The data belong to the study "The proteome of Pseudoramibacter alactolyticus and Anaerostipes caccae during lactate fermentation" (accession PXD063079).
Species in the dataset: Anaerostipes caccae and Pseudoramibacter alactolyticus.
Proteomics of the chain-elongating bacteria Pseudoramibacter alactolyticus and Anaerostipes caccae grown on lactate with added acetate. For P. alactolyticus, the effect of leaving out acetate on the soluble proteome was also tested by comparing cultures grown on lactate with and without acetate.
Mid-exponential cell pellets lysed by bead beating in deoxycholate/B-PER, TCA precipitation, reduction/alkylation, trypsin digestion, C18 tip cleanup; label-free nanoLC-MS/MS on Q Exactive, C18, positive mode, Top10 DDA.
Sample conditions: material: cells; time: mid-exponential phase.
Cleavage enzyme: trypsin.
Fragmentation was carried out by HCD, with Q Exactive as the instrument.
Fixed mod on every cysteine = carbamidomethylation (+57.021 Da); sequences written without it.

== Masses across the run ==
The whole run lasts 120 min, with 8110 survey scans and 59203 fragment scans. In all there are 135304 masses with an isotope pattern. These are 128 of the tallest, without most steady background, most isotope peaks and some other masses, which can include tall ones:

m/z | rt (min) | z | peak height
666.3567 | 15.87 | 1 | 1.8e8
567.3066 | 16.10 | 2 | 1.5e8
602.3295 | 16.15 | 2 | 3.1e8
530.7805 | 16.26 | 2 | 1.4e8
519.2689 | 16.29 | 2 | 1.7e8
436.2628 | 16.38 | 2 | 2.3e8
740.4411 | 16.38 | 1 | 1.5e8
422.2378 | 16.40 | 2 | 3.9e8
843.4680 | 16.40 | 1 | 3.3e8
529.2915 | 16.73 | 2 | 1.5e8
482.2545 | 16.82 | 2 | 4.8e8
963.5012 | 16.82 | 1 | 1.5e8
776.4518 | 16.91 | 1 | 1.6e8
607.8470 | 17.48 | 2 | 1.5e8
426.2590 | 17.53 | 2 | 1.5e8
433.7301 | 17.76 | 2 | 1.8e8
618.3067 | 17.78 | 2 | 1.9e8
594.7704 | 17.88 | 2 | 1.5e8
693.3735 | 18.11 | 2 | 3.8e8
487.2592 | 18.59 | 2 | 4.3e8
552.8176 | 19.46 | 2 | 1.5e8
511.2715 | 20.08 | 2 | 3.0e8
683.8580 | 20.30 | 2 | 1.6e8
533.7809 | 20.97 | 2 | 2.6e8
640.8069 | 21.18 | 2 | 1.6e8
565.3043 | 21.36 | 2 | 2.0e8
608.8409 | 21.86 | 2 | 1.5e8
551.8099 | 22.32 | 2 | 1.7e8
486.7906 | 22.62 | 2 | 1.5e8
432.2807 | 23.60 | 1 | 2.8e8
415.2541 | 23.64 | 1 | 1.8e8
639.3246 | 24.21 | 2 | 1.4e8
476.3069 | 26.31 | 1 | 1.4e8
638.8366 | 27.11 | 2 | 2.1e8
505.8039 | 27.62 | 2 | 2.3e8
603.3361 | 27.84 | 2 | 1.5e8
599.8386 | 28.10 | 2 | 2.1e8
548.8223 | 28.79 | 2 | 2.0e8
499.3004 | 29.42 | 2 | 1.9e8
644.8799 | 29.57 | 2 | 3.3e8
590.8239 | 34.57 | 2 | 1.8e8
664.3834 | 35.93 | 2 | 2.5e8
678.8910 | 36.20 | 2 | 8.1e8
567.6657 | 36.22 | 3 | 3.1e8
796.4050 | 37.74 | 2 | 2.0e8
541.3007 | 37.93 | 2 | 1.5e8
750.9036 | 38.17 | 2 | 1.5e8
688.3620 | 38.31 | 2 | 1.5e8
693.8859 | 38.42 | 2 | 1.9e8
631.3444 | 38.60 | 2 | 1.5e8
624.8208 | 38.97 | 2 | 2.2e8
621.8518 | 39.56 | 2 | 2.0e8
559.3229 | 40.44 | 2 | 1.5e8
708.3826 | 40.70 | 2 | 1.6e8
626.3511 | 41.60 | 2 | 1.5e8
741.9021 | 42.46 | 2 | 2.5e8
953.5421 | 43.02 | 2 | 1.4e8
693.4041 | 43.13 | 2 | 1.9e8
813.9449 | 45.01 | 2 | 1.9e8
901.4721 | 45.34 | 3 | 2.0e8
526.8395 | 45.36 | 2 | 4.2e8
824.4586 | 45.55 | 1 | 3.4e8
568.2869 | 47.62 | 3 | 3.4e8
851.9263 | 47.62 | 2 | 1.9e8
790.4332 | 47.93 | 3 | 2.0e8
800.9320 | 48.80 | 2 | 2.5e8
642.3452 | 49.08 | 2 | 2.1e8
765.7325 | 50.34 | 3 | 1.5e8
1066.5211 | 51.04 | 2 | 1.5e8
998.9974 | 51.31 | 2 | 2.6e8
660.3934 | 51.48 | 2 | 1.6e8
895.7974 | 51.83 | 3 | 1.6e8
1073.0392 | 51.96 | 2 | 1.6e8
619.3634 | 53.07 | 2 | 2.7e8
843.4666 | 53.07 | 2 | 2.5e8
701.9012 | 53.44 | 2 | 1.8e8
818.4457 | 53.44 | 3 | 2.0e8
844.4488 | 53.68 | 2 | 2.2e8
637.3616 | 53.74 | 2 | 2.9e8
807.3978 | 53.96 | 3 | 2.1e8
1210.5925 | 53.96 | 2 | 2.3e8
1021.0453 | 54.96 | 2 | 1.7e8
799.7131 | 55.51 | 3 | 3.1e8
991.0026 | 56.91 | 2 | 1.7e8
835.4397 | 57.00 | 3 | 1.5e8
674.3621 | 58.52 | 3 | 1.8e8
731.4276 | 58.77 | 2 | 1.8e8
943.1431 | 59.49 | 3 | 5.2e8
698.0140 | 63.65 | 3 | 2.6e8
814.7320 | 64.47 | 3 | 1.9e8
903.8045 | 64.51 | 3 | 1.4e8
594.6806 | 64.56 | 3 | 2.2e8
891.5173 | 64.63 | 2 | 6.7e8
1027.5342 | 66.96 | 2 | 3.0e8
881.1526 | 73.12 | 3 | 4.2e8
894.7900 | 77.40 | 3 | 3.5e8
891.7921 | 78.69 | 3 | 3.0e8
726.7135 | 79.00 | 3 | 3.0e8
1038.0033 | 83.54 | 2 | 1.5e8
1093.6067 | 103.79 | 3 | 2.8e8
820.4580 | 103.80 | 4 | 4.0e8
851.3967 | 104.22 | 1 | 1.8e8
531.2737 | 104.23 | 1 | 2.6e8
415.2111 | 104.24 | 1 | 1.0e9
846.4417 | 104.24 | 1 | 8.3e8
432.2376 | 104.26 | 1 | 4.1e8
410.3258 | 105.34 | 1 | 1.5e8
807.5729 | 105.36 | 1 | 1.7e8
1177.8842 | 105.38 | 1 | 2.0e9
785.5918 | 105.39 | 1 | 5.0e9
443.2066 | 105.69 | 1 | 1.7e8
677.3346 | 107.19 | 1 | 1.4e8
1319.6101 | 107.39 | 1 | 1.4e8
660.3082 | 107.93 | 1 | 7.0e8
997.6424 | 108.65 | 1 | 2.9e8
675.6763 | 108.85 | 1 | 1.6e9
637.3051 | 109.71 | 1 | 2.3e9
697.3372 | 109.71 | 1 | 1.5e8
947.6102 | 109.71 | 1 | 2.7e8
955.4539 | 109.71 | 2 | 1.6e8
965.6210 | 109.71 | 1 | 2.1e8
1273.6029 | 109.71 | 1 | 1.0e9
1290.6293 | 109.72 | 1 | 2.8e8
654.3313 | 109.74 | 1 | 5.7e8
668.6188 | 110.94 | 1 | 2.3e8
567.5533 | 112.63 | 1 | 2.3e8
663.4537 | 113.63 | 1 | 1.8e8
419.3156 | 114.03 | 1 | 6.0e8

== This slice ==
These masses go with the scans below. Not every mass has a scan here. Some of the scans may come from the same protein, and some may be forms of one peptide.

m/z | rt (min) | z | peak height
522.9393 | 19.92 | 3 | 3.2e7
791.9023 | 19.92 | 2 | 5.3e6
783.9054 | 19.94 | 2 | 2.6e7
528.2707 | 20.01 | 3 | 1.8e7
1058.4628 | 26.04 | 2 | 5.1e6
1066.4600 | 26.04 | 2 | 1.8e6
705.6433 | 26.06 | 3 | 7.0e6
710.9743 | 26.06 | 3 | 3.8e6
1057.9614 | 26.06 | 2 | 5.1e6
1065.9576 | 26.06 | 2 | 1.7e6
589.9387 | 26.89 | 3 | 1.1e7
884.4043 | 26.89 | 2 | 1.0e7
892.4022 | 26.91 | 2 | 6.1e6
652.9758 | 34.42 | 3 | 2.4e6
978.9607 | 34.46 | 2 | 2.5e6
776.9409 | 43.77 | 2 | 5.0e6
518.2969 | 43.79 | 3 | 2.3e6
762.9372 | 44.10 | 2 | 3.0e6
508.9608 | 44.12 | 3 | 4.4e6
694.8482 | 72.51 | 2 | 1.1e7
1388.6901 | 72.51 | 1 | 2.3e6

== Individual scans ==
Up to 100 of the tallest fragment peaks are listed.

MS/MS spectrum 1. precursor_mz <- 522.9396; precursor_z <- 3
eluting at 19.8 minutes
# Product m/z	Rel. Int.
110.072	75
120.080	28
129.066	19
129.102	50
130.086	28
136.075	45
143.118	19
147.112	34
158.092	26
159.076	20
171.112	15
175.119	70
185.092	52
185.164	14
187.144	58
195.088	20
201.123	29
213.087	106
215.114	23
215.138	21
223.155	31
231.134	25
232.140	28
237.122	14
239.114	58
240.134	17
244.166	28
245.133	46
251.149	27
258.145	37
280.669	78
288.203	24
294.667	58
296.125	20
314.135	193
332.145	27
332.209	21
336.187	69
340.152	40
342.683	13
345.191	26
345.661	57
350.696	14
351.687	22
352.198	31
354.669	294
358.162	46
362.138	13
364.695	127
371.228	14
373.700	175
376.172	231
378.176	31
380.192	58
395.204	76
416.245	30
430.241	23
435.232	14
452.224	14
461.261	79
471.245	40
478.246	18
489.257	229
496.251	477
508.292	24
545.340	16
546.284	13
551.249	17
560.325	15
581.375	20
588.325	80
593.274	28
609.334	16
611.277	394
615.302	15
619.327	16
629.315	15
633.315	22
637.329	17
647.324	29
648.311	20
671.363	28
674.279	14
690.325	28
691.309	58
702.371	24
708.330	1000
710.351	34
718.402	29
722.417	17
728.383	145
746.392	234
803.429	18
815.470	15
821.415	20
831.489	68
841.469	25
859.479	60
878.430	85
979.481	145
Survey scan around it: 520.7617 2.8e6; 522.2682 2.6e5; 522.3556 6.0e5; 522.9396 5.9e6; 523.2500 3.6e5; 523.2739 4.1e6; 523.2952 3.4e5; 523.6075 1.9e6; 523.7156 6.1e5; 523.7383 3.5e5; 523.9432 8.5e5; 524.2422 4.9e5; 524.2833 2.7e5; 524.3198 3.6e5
Fragment assignments: imm. H (110.072), imm. Y (136.075), int GL-CO (143.118), y1-NH3 (158.092), int TG (159.076), int GL (171.112), y1 (175.119), int PD-CO (185.092), int VT (201.123), int PD (213.087), y2-NH3 (215.114), int HI-CO (223.155), y2 (232.140), b2 (239.114), int VTG-H2O (240.134), b4^2 (245.133), int HI (251.149), int VTG (258.145), b5^2 (294.667), int PDT-H2O (296.125), int PDT (314.135), b6-H2O^2 (336.187), b6^2 (345.191), y6-H2O^2 (345.661), int THI (352.198), y6^2 (354.669), b3-H2O (358.162), b7-H2O^2 (364.695), int IVTG (371.228), b7^2 (373.700), b3 (376.172), y3-NH3 (378.176), y3 (395.204), b8^2 (430.241), a4 (461.261), b4-H2O (471.245), y4-H2O (478.246), b4 (489.257), y4 (496.251), b5 (588.325), y5 (611.277), b6-H2O (671.363), y6-H2O (690.325), y6-NH3 (691.309), y6 (708.330), a7 (718.402), b7-H2O (728.383), b7 (746.392), y7 (821.415), b8-H2O (841.469), b8 (859.479), y8 (878.430), y9 (979.481)
Suggested sequence: HTHIVTGLPDTYGR (almost certain)
Protein: Formate acetyltransferase (pflB, E6MHQ6)

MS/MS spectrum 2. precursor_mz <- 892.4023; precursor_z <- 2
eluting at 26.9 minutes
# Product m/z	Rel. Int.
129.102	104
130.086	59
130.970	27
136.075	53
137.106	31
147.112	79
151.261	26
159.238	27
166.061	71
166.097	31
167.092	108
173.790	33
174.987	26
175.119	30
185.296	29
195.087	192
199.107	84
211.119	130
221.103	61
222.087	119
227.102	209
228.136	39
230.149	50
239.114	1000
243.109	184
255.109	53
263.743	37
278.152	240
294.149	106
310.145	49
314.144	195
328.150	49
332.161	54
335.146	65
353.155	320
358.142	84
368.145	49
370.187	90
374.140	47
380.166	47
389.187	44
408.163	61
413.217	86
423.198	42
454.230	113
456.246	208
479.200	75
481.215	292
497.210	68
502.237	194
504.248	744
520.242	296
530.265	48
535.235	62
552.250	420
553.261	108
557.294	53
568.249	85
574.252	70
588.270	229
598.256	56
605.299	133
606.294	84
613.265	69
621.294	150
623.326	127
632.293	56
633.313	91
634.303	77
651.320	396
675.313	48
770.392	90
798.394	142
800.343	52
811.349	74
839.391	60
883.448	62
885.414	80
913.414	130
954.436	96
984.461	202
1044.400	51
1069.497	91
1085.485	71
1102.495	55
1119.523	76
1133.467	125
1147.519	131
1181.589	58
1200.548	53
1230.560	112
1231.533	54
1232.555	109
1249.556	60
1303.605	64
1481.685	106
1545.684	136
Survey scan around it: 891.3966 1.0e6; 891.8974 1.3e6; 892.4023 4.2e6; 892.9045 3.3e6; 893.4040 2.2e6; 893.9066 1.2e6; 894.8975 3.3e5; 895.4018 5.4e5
Fragment assignments: y1-H2O (129.102), y1-NH3 (130.086), imm. Y (136.075), y1 (147.112), a2 (211.119), b2-H2O (221.103), y2-CH4SO (230.149), b2 (239.114), int NQ (243.109), y2 (294.149), int NQA (314.144), b3-H2O (335.146), b3 (353.155), int HNQ (380.166), y3 (423.198), b4 (481.215), b5-NH3 (535.235), b5 (552.250), b10^2 (574.252), a6 (623.326), b6-H2O (633.313), b6-NH3 (634.303), b6 (651.320), a7 (770.392), b7 (798.394), y6 (800.343), b8 (913.414), b9 (984.461), a10 (1119.523), y9 (1133.467), b10 (1147.519), b11-H2O (1230.560), b11-NH3 (1231.533), y10 (1232.555), y11 (1303.605), y13-CH4SO (1481.685), y13 (1545.684)
Suggested sequence: THNQAVFDAYTP(ox)EM(ox)K (less likely)
Protein: Formate acetyltransferase (pflB, E6MHQ6), if the peptide is right

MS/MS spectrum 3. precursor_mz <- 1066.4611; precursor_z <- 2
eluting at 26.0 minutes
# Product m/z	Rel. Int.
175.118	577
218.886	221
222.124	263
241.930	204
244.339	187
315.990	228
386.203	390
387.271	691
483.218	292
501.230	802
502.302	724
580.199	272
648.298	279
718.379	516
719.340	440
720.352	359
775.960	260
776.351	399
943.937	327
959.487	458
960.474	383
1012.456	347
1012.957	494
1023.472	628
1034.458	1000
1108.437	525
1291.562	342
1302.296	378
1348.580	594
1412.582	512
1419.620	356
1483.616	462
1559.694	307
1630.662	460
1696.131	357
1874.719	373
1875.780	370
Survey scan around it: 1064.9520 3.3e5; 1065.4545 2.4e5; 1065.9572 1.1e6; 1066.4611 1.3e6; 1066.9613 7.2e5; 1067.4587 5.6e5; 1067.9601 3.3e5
Fragment assignments: y1 (175.118), b3 (386.203), y3 (387.271), b4-H2O (483.218), b4 (501.230), y4 (502.302), b5 (648.298), y6 (718.379), b6 (719.340), b7 (776.351), y9 (1023.472), b10 (1108.437), y12-CH4SO (1291.562), y13-CH4SO (1348.580), y13 (1412.582), y14-CH4SO (1419.620), y14 (1483.616), y15 (1630.662), y17 (1874.719)
Suggested sequence: KQEDFAGCGDGTM(ox)TDDVIR via the M+1 peak (almost certain)
Protein: Formate acetyltransferase (pflB, E6MHQ6)

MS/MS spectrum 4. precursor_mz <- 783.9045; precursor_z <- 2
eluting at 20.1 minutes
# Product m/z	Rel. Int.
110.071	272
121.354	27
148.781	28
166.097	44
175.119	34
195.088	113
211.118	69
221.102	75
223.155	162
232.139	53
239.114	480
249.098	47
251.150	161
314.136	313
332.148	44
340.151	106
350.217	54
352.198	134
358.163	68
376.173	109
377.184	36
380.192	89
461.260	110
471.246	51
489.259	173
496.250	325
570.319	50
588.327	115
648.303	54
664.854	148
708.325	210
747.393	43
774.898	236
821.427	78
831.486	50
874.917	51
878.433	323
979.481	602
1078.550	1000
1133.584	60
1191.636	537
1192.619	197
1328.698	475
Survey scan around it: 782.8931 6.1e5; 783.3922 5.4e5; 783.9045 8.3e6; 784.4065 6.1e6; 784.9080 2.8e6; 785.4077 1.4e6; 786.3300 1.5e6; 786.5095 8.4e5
The same neutral mass as scan 1, in a different charge state and at about the same time. Recurring here: that scan's b5, y1, y2, y4, y6, y7, y8 and y9.
Fragment assignments: imm. H (110.071), y1 (175.119), a2 (211.118), b2-H2O (221.102), int HI-CO (223.155), y2 (232.139), b2 (239.114), int HI (251.150), int PDT (314.136), int HIV (350.217), int THI (352.198), b3-H2O (358.163), b3 (376.173), a4 (461.260), b4-H2O (471.246), b4 (489.259), y4 (496.250), b5-H2O (570.319), b5 (588.327), y12^2 (664.854), y6 (708.325), precursor-H2O^2 (774.898), y7 (821.427), y8 (878.433), y9 (979.481), y10 (1078.550), y11 (1191.636), y12 (1328.698)
Suggested sequence: HTHIVTGLPDTYGR (almost certain)
Protein: Formate acetyltransferase (pflB, E6MHQ6)

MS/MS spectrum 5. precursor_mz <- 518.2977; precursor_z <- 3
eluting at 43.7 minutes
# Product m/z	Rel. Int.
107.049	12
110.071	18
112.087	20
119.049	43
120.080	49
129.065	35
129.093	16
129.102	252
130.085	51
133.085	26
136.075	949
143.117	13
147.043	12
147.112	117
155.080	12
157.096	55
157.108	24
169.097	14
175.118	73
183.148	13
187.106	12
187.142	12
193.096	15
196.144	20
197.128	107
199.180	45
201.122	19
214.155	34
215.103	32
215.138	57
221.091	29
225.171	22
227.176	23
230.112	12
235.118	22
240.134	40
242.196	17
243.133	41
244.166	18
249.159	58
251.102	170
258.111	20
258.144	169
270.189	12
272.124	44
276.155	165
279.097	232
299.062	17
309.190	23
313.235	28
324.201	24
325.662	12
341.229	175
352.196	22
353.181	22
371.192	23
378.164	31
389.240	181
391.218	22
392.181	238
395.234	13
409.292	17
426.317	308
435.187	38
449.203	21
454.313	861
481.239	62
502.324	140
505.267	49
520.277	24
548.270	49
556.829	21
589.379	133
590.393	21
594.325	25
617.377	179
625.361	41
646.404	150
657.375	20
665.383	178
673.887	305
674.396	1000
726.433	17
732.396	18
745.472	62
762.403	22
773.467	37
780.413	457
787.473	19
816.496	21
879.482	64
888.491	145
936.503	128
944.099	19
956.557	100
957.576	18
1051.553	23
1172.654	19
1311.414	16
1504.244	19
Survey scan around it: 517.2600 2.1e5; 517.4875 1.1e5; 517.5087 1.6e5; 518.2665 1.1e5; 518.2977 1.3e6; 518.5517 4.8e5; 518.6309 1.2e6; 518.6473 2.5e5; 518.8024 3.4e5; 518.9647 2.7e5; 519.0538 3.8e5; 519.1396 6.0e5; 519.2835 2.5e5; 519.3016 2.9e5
Fragment assignments: imm. R-NH3 (112.087), y1-H2O (129.102), y1-NH3 (130.085), imm. Y (136.075), y1 (147.112), int GV (157.096), int VD-CO (187.106), int YG-CO (193.096), int LI-CO (199.180), int VD (215.103), int IE-CO (215.138), int YG (221.091), int LI (227.176), a2 (242.196), int IE (243.133), int DY-CO (251.102), y2-H2O (258.144), b2 (270.189), int GVD (272.124), y2 (276.155), int DY (279.097), b5^2 (309.190), a3 (313.235), b3-NH3 (324.201), b3 (341.229), int VDY (378.164), y3 (389.240), int DYL (392.181), a4 (426.317), int YGVD (435.187), b4 (454.313), y4 (502.324), int DYLI (505.267), a5 (589.379), b5 (617.377), a6 (646.404), b6-NH3 (657.375), y5 (665.383), b6 (674.396), a7 (745.472), y6-H2O (762.403), b7 (773.467), y6 (780.413), y7 (879.482), b8 (888.491), y8 (936.503), b9 (1051.553)
Suggested sequence: RIALYGVDYLIEK (almost certain)
Protein: Formate acetyltransferase (pflB, E6MHQ6)

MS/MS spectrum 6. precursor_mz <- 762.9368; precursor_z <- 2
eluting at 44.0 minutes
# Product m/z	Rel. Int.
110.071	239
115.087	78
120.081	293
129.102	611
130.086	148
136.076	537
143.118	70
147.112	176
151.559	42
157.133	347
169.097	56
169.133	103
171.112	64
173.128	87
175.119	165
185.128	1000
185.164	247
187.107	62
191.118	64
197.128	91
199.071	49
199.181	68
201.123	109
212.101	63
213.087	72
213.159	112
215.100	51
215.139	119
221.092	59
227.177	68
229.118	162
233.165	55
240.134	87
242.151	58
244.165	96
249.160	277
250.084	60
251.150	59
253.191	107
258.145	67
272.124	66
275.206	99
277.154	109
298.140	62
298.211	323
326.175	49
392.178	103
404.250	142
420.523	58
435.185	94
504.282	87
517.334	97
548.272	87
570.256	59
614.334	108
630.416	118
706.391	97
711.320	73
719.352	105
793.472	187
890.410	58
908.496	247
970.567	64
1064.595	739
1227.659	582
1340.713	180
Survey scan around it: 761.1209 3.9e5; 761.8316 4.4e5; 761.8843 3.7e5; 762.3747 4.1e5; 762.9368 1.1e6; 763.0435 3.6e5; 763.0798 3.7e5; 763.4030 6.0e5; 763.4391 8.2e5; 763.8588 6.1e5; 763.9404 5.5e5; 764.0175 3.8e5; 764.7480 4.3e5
Fragment assignments: y1-H2O (129.102), y1-NH3 (130.086), imm. Y (136.076), y1 (147.112), a2 (157.133), b2 (185.128), int VD-CO (187.107), int LI-CO (199.181), int VD (215.100), int YG (221.092), int LI (227.177), int EK-H2O (240.134), int LY-CO (249.160), int EK (258.145), int GVD (272.124), y2 (275.206), int LY (277.154), b3 (298.211), int DYL (392.178), y3 (404.250), int YGVD (435.185), y4 (517.334), y10^2 (614.334), y5 (630.416), y12^2 (706.391), y6 (793.472), y7 (908.496), y9 (1064.595), y10 (1227.659)
Suggested sequence: IALYGVDYLIEKK (almost certain)
Protein: Formate acetyltransferase (pflB, E6MHQ6)

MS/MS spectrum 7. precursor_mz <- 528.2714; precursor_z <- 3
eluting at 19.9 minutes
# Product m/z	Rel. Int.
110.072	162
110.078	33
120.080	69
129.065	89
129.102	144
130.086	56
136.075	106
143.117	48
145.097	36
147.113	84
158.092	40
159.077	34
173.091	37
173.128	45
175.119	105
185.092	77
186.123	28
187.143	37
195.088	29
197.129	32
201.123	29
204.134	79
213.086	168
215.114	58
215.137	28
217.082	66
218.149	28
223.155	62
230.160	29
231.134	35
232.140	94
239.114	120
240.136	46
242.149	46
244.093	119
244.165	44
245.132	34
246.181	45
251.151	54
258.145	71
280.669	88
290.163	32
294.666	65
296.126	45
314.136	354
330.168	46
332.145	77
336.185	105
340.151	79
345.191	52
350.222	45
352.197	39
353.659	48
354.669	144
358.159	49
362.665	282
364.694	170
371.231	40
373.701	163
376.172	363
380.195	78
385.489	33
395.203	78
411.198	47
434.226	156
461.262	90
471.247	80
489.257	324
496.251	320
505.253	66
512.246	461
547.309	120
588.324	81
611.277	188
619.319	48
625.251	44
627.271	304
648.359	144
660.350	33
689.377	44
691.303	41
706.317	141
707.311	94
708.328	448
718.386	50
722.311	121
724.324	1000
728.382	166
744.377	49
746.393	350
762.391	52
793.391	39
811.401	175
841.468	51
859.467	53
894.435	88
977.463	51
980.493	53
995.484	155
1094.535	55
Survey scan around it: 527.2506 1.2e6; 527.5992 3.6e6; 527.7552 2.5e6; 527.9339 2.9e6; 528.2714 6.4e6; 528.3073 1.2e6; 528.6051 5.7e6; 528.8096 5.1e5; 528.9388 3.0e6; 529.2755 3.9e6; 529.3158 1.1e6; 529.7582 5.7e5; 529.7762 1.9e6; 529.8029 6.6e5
Relative to scan 1, this peptide measures about 16.00 Da heavier. Shared peaks include scan 1's b6^2, b7, b7^2, y1, y2, y3, y4 and y5. Moved by the same mass, divided by the ion's charge: that scan's y6 to 724.324, y6^2 to 362.665, y8 to 894.435, y9 to 995.484.
Fragment assignments: imm. H (110.072), imm. Y (136.075), y1-NH3 (158.092), int TG (159.077), int VT-CO (173.128), y1 (175.119), int VT (201.123), y2-NH3 (215.114), int DT (217.082), int HI-CO (223.155), y2 (232.140), b2 (239.114), int VTG-H2O (240.136), b4^2 (245.132), int HI (251.151), int VTG (258.145), b5^2 (294.666), b6-H2O^2 (336.185), b6^2 (345.191), int THI (352.197), y6-H2O^2 (353.659), b3-H2O (358.159), y6^2 (362.665), b7-H2O^2 (364.694), int IVTG (371.231), b7^2 (373.701), b3 (376.172), y3 (395.203), a4 (461.262), b4-H2O (471.247), b4 (489.257), y4 (496.251), b5 (588.324), y5 (611.277), b6 (689.377), y6-H2O (706.317), y6 (724.324), b7-H2O (728.382), b7 (746.393), b8-H2O (841.468), y8 (894.435), y9-H2O (977.463), y9 (995.484)
Suggested sequence: HTHIVTGLP(ox)DTYGR (more likely than not)
Protein: Formate acetyltransferase (pflB, E6MHQ6), if the peptide is right

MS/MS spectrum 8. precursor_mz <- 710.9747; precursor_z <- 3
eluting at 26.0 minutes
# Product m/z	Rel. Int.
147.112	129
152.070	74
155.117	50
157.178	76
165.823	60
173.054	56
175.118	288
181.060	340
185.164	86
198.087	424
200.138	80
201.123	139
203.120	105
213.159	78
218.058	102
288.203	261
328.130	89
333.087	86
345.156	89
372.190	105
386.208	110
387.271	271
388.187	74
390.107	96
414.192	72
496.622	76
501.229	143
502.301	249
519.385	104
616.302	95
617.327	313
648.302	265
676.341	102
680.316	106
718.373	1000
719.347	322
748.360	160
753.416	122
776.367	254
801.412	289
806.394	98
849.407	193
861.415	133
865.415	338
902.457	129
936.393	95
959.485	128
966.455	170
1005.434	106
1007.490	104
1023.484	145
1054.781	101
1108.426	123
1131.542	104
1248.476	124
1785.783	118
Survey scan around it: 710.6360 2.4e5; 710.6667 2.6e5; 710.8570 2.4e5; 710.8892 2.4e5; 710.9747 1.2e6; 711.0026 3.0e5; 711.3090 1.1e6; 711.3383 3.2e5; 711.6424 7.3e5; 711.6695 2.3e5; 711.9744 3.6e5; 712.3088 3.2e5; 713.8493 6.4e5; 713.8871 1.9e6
Fragment assignments: int GD (173.054), y1 (175.118), int VI-CO (185.164), int VI (213.159), int GC (218.058), y2 (288.203), int CGD (333.087), b3 (386.208), y3 (387.271), int GCGD (390.107), b4 (501.229), y4 (502.301), y5 (617.327), b5 (648.302), y6 (718.373), b6 (719.347), b7 (776.367), y7-CH4SO (801.412), y7 (865.415), y8-CH4SO (902.457), b8 (936.393), y9-CH4SO (959.485), y8 (966.455), y9 (1023.484), b10 (1108.426), b12-H2O (1248.476)
Suggested sequence: KQEDFAGCGDGTM(ox)TDDVIR (almost certain)
Protein: Formate acetyltransferase (pflB, E6MHQ6)

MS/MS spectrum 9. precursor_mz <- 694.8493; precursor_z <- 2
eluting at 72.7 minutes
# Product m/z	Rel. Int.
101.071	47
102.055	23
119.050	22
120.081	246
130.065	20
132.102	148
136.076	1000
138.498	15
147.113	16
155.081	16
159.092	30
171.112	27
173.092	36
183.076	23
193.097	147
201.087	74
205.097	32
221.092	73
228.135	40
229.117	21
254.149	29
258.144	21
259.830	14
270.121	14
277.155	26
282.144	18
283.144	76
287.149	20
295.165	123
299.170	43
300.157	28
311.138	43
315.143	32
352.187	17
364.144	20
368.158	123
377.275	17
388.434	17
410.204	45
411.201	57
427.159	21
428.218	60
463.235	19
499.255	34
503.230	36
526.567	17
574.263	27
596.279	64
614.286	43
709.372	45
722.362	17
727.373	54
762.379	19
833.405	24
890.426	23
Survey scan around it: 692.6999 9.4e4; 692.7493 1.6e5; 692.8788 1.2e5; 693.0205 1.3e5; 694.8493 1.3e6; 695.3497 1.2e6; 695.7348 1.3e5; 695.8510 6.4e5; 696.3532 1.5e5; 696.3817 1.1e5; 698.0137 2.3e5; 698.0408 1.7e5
Fragment assignments: imm. Q (101.071), a1 (102.055), imm. F (120.081), y1 (132.102), imm. Y (136.076), imm. W (159.092), int AV (171.112), a2 (173.092), b2-H2O (183.076), int GY-CO (193.097), b2 (201.087), int FG (205.097), int GY (221.092), int VQ (228.135), y2-H2O (277.155), b3-H2O (282.144), int YF-CO (283.144), int QW-CO (287.149), y2 (295.165), int AVQ (299.170), b3 (300.157), int YF (311.138), int QW (315.143), y3 (352.187), int YFG (368.158), b4-H2O (410.204), b4 (428.218), int WLY (463.235), y4 (499.255), b5-H2O (596.279), b5 (614.286), b6-H2O (709.372), b6 (727.373), b7 (890.426)
Suggested sequence: EAVQWLYFGYL (almost certain)
Protein: Formate acetyltransferase (pflB, E6MHQ6)

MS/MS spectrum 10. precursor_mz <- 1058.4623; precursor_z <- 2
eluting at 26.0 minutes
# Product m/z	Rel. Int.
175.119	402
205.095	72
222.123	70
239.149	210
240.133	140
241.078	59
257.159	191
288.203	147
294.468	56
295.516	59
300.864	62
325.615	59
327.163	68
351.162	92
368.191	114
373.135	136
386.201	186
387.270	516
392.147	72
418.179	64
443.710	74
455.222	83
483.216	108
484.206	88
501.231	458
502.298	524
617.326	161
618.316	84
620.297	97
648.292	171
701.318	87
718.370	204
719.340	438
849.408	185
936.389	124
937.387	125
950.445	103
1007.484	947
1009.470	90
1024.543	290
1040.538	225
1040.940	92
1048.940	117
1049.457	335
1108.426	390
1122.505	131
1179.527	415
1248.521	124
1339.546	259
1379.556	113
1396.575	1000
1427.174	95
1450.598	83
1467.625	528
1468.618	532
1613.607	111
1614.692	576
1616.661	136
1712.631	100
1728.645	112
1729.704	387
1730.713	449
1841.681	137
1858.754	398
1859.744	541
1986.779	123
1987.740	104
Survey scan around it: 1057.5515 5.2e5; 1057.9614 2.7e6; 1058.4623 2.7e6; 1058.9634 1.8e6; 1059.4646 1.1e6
Fragment assignments: y1 (175.119), b2-H2O (239.149), b2-NH3 (240.133), b2 (257.159), y2 (288.203), b3-H2O (368.191), int QED (373.135), b3 (386.201), y3 (387.270), int EDF (392.147), b4-H2O (483.216), b4-NH3 (484.206), b4 (501.231), y4 (502.298), y5 (617.326), b5 (648.292), b6-H2O (701.318), y6 (718.370), b6 (719.340), y7 (849.408), b8 (936.389), b8 13C (937.387), y8 (950.445), y9 (1007.484), precursor-H2O^2 (1048.940), precursor-NH3^2 (1049.457), b10 (1108.426), y10 (1122.505), y11 (1179.527), y12 (1339.546), b13-H2O (1379.556), y13 (1396.575), y14-NH3 (1450.598), y14 (1467.625), y14 13C (1468.618), b15 (1613.607), y15 (1614.692), b16 (1728.645), y16 (1729.704), y16 13C (1730.713), y17 (1858.754), y17 13C (1859.744), y18 (1986.779)
Suggested sequence: KQEDFAGCGDGTMTDDVIR via the M+1 peak (almost certain)
Protein: Formate acetyltransferase (pflB, E6MHQ6)

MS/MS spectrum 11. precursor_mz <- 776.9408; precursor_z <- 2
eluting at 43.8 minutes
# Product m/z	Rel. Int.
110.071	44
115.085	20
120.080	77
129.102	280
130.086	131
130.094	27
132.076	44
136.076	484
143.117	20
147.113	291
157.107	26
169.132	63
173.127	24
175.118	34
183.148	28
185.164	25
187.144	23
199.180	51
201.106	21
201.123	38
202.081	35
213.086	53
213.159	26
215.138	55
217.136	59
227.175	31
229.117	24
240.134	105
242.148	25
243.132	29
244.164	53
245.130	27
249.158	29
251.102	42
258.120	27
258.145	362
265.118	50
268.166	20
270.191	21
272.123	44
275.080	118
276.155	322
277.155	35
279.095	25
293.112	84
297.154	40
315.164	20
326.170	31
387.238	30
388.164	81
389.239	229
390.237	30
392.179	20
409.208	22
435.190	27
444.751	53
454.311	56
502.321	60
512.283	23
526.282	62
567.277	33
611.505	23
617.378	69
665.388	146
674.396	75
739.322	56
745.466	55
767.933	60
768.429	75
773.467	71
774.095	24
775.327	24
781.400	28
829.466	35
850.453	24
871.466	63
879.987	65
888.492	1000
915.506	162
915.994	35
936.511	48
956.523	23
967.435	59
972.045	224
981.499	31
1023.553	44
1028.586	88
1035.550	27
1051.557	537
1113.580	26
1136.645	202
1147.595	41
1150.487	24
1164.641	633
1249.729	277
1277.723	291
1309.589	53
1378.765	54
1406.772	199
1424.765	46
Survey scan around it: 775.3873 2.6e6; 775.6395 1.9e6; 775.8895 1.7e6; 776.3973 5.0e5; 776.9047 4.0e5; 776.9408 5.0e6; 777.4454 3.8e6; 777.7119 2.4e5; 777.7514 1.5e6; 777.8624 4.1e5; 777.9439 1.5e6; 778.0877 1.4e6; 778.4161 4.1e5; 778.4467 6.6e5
Same neutral mass as scan 5, in a different charge state and at about the same time. Recurring here: that scan's b8, b9, y1, y2, y3, y4, y5 and y8.
Fragment assignments: y1-H2O (129.102), y1-NH3 (130.086), imm. Y (136.076), y1 (147.113), int LI-CO (199.180), int IE-CO (215.138), int LI (227.175), int IE (243.132), int LY-CO (249.158), int DY-CO (251.102), y2-H2O (258.145), b2 (270.191), int GVD (272.123), y2 (276.155), int LY (277.155), int DY (279.095), b7^2 (387.238), y3 (389.239), int YLI (390.237), int DYL (392.179), int YGVD (435.190), b8^2 (444.751), b4 (454.311), y4 (502.321), b9^2 (526.282), b5 (617.378), y5 (665.388), b6 (674.396), a7 (745.466), precursor-H2O^2 (767.933), precursor-NH3^2 (768.429), b7 (773.467), b8-NH3 (871.466), b8 (888.492), y8 (936.511), b9 (1051.557), a10 (1136.645), b10 (1164.641), a11 (1249.729), b11 (1277.723), y12-H2O (1378.765), b12 (1406.772)
Suggested sequence: RIALYGVDYLIEK (almost certain)
Protein: Formate acetyltransferase (pflB, E6MHQ6)

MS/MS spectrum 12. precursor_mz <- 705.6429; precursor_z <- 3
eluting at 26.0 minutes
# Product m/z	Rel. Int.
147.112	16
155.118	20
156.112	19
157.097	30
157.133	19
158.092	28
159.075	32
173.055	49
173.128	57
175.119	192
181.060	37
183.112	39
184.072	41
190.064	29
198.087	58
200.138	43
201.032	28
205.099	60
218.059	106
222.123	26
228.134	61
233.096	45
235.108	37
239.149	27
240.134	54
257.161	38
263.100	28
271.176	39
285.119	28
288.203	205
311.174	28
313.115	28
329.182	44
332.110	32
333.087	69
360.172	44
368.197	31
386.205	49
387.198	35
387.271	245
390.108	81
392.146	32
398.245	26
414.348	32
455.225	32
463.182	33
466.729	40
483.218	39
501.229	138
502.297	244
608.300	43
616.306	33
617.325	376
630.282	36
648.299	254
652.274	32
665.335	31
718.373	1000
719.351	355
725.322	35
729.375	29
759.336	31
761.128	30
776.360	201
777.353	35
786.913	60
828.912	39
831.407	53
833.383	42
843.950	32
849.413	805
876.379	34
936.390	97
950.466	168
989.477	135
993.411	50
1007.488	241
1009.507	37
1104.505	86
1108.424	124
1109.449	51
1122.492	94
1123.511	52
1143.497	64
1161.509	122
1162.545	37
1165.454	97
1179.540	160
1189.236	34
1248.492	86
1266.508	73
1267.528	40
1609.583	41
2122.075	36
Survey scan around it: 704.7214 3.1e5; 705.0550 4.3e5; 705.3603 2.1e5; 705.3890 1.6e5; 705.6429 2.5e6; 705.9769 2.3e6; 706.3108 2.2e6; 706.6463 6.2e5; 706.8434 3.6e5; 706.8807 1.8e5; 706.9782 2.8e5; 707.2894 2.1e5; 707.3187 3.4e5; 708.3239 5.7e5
Against scan 8, the neutral mass is about 16.00 Da lighter. The peaks in common include scan 8's b8, b10, y1, y2, y3, y4, y5 and y6. Moved by the same mass: that scan's y7 to 849.413, y8 to 950.466, y9 to 1007.488.
Fragment assignments: y1-NH3 (158.092), int GT (159.075), int GD (173.055), y1 (175.119), int GC-CO (190.064), int TM-CO (205.099), int GC (218.059), int TM (233.096), b2-H2O (239.149), b2-NH3 (240.134), b2 (257.161), y2-NH3 (271.176), y2 (288.203), int TDD (332.110), int CGD (333.087), b6^2 (360.172), b3-H2O (368.197), b3 (386.205), y3 (387.271), int GCGD (390.108), int EDF (392.146), int EDFA (463.182), y8-H2O^2 (466.729), b4-H2O (483.218), b4 (501.229), y4 (502.297), y5 (617.325), b5-H2O (630.282), b5 (648.299), y6 (718.373), b7-NH3 (759.336), b7 (776.360), y7-H2O (831.407), y7 (849.413), b8 (936.390), y8 (950.466), y9-H2O (989.477), b9 (993.411), y9 (1007.488), y10-H2O (1104.505), b10 (1108.424), y11-H2O (1161.509), b11 (1165.454), y11 (1179.540), b12-H2O (1248.492), b12 (1266.508)
Suggested sequence: KQEDFAGCGDGTMTDDVIR (almost certain)
Protein: Formate acetyltransferase (pflB, E6MHQ6)

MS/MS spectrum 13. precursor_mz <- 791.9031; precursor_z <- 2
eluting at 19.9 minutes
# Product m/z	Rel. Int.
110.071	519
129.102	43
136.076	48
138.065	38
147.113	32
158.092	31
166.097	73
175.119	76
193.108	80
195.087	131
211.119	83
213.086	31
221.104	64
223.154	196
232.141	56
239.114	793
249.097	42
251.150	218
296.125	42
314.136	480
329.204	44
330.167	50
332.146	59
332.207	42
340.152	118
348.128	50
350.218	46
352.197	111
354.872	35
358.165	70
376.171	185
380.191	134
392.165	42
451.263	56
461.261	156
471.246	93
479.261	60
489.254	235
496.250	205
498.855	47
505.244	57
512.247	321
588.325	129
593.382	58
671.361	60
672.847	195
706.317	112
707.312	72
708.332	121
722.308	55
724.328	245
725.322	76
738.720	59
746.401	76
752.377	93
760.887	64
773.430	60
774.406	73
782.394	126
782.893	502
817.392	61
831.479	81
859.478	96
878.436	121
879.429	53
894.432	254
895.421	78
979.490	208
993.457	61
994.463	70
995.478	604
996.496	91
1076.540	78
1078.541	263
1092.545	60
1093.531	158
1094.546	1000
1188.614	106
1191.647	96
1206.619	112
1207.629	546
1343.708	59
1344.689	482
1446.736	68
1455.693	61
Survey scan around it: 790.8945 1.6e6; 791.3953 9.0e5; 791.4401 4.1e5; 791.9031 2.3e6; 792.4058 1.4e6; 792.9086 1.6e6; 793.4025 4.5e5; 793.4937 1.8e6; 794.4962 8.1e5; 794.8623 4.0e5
Relative to scan 1, this peptide measures about 15.99 Da heavier. Shared peaks include scan 1's b3, b4, b5, b7, b8, y1, y2 and y4. Moved by the same mass: that scan's y6 to 724.328, y8 to 894.432, y9 to 995.478.
Fragment assignments: imm. H (110.071), imm. Y (136.076), y1-NH3 (158.092), y1 (175.119), a2 (211.119), b2-H2O (221.104), int HI-CO (223.154), y2 (232.141), b2 (239.114), int HI (251.150), int HIV (350.218), int THI (352.197), b3-H2O (358.165), b3 (376.171), int THIV (451.263), a4 (461.261), b4-H2O (471.246), b4 (489.254), y4 (496.250), b5 (588.325), b6-H2O (671.361), y12^2 (672.847), y6-H2O (706.317), y6 (724.328), b7 (746.401), precursor-H2O^2 (782.893), a8 (831.479), b8 (859.478), y8 (894.432), y9 (995.478), y10-H2O (1076.540), y10 (1094.546), y11 (1207.629), y12 (1344.689)
Suggested sequence: HTHIVTGLP(ox)DTYGR (more likely than not)
Protein: Formate acetyltransferase (pflB, E6MHQ6), if the peptide is right

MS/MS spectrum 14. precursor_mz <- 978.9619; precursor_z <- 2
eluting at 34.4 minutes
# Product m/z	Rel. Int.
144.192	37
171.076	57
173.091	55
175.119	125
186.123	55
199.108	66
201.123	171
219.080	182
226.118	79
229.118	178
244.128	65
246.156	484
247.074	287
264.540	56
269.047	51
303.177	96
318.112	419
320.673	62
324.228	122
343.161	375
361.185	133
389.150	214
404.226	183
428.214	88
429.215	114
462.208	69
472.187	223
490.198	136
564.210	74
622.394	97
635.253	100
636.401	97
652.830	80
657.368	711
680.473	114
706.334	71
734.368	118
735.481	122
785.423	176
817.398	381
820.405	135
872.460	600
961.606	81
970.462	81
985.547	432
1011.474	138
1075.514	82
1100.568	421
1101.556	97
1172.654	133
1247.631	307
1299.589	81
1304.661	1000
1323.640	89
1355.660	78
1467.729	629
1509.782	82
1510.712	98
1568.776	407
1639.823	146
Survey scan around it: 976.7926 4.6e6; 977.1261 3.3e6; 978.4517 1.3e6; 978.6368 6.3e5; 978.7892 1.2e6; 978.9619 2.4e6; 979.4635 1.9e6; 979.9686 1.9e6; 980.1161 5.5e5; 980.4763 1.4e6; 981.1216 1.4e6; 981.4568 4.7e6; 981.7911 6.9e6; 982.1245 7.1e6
Fragment assignments: int AT (173.091), y1 (175.119), int IS (201.123), a2 (219.080), int QP (226.118), int DI (229.118), int KD (244.128), y2 (246.156), b2 (247.074), b3 (318.112), y3 (361.185), b4 (389.150), b5-H2O (472.187), b5 (490.198), b6-H2O (635.253), y12^2 (652.830), y6 (657.368), y13^2 (734.368), y7 (785.423), y15^2 (820.405), y8 (872.460), precursor-NH3^2 (970.462), y9 (985.547), y10 (1100.568), y11 (1247.631), y12 (1304.661), y13 (1467.729), y14 (1568.776), y15 (1639.823)
Suggested sequence: DMAATYGFDISQPAKDAR (almost certain)
Protein: Formate acetyltransferase (pflB, E6MHQ6)

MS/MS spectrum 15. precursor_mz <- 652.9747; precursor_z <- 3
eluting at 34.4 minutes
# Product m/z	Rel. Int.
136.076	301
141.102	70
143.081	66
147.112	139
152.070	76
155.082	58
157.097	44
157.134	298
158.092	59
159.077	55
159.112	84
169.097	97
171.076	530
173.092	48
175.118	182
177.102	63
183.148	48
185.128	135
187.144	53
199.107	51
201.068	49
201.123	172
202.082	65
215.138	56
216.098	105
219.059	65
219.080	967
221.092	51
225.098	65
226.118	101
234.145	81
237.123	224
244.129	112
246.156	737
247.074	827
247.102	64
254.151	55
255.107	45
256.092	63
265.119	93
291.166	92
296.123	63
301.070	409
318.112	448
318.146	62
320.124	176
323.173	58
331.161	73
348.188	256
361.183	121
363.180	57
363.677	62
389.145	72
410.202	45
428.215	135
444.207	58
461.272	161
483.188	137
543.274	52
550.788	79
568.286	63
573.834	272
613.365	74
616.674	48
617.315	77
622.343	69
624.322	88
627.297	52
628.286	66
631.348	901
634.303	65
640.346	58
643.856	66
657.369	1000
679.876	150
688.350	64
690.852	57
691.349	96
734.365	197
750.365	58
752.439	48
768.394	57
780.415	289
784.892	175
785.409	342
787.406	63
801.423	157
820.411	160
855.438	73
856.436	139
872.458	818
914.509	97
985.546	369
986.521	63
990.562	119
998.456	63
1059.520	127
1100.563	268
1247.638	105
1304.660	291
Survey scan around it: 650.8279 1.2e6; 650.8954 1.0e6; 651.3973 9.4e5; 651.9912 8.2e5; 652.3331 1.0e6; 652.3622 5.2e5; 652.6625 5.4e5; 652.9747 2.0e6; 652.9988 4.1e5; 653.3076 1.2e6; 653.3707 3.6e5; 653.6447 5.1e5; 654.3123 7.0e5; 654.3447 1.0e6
The same neutral mass as scan 14, at another charge and at about the same time. Recurring here: scan 14's y6, y8, y9, y10, y11, y12, y13^2 and y15^2.
Fragment assignments: imm. Y (136.076), int PA-CO (141.102), int AA (143.081), int AT-H2O (155.082), y1-NH3 (158.092), int PA (169.097), int AT (173.092), y1 (175.118), int IS (201.123), int SQ (216.098), a2 (219.080), int YG (221.092), int QP (226.118), int TY-CO (237.123), int KD (244.129), y2 (246.156), b2 (247.074), int TY (265.119), b3 (318.112), int GFD (320.124), y3 (361.183), b4 (389.145), int DISQ (444.207), int YGFD (483.188), y10^2 (550.788), y11^2 (624.322), y6-NH3 (640.346), y6 (657.369), y13^2 (734.365), y7-NH3 (768.394), y14^2 (784.892), y15^2 (820.411), y8-NH3 (855.438), y8 (872.458), y9 (985.546), y10 (1100.563), y11 (1247.638), y12 (1304.660)
Suggested sequence: DMAATYGFDISQPAKDAR (almost certain)
Protein: Formate acetyltransferase (pflB, E6MHQ6)

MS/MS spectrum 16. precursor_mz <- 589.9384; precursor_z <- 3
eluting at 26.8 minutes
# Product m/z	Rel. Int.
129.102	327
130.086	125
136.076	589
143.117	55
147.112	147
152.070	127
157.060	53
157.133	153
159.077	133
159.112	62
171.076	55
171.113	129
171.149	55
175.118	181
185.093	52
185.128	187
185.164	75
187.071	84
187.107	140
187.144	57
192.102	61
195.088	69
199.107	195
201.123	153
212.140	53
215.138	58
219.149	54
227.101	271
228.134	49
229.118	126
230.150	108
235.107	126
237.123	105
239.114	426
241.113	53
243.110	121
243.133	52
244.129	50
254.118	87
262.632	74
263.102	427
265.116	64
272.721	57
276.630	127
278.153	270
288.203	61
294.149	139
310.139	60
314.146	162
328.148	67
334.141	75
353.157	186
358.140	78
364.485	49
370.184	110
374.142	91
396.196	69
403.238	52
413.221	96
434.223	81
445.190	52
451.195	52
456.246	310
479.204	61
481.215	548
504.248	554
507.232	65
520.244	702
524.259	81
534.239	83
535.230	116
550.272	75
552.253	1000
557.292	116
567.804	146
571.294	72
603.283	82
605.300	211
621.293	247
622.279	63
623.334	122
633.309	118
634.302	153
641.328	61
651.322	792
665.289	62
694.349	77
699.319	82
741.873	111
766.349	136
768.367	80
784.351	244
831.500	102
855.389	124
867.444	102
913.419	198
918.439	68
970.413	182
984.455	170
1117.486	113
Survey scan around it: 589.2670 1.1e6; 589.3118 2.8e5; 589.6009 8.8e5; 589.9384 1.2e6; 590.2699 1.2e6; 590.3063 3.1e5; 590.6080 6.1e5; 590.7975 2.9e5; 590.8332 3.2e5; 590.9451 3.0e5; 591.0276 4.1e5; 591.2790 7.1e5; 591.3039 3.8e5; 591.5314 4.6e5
Fragment assignments: y1-H2O (129.102), y1-NH3 (130.086), imm. Y (136.076), int AV-CO (143.117), y1 (147.112), int DA-CO (159.077), int AV (171.113), int DA (187.071), int TP (199.107), int PE (227.101), y2-CH4SO (230.150), int AY (235.107), int YT-CO (237.123), b2 (239.114), b4^2 (241.113), int NQ (243.110), int FD (263.102), int YT (265.116), b5^2 (276.630), y2 (294.149), int TPE-H2O (310.139), int NQA (314.146), int TPE (328.148), int FDA (334.141), b3 (353.157), y4-CH4SO (456.246), b4 (481.215), y4 (520.244), a5 (524.259), b5-H2O (534.239), b5-NH3 (535.230), b5 (552.253), y5-CH4SO (557.292), y5-H2O (603.283), y5 (621.293), b6-H2O (633.309), b6 (651.322), y12-H2O^2 (699.319), y6-H2O (766.349), y6 (784.351), y7 (855.389), b8 (913.419), y8 (970.413), b9 (984.455), y9 (1117.486)
Suggested sequence: THNQAVFDAYTPEM(ox)K (almost certain)
Protein: Formate acetyltransferase (pflB, E6MHQ6)

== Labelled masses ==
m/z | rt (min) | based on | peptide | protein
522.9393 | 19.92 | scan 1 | HTHIVTGLPDTYGR | pflB
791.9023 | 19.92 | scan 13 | HTHIVTGLP(ox)DTYGR (uncertain) | pflB, if the peptide is right
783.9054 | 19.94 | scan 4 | HTHIVTGLPDTYGR | pflB
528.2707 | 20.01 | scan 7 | HTHIVTGLP(ox)DTYGR (uncertain) | pflB, if the peptide is right
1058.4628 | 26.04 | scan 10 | KQEDFAGCGDGTMTDDVIR via the M+1 peak | pflB
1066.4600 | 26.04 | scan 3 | KQEDFAGCGDGTM(ox)TDDVIR via the M+1 peak | pflB
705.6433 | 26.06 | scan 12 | KQEDFAGCGDGTMTDDVIR | pflB
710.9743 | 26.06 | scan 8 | KQEDFAGCGDGTM(ox)TDDVIR | pflB
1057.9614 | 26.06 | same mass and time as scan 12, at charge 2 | KQEDFAGCGDGTMTDDVIR | pflB
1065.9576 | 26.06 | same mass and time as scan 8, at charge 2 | KQEDFAGCGDGTM(ox)TDDVIR | pflB
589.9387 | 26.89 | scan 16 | THNQAVFDAYTPEM(ox)K | pflB
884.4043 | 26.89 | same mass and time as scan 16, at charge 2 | THNQAVFDAYTPEM(ox)K | pflB
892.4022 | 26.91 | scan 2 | THNQAVFDAYTP(ox)EM(ox)K (only a guess) | pflB, if the peptide is right
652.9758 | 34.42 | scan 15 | DMAATYGFDISQPAKDAR | pflB
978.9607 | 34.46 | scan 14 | DMAATYGFDISQPAKDAR | pflB
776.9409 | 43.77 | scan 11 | RIALYGVDYLIEK | pflB
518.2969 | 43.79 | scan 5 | RIALYGVDYLIEK | pflB
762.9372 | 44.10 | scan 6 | IALYGVDYLIEKK | pflB
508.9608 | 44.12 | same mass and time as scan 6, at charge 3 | IALYGVDYLIEKK | pflB
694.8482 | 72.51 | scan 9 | EAVQWLYFGYL | pflB
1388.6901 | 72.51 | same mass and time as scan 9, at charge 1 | EAVQWLYFGYL | pflB

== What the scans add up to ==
- Scans 1, 3, 4, 5, 6, 8, 9, 10, 11, 12, 14, 15 and 16: 7 peptides of Formate acetyltransferase (pflB, E6MHQ6). These scans cover residues 140-154, 158-171, 180-211 and 228-256 of its 748 residues. Scans 2, 7 and 13 may belong here too.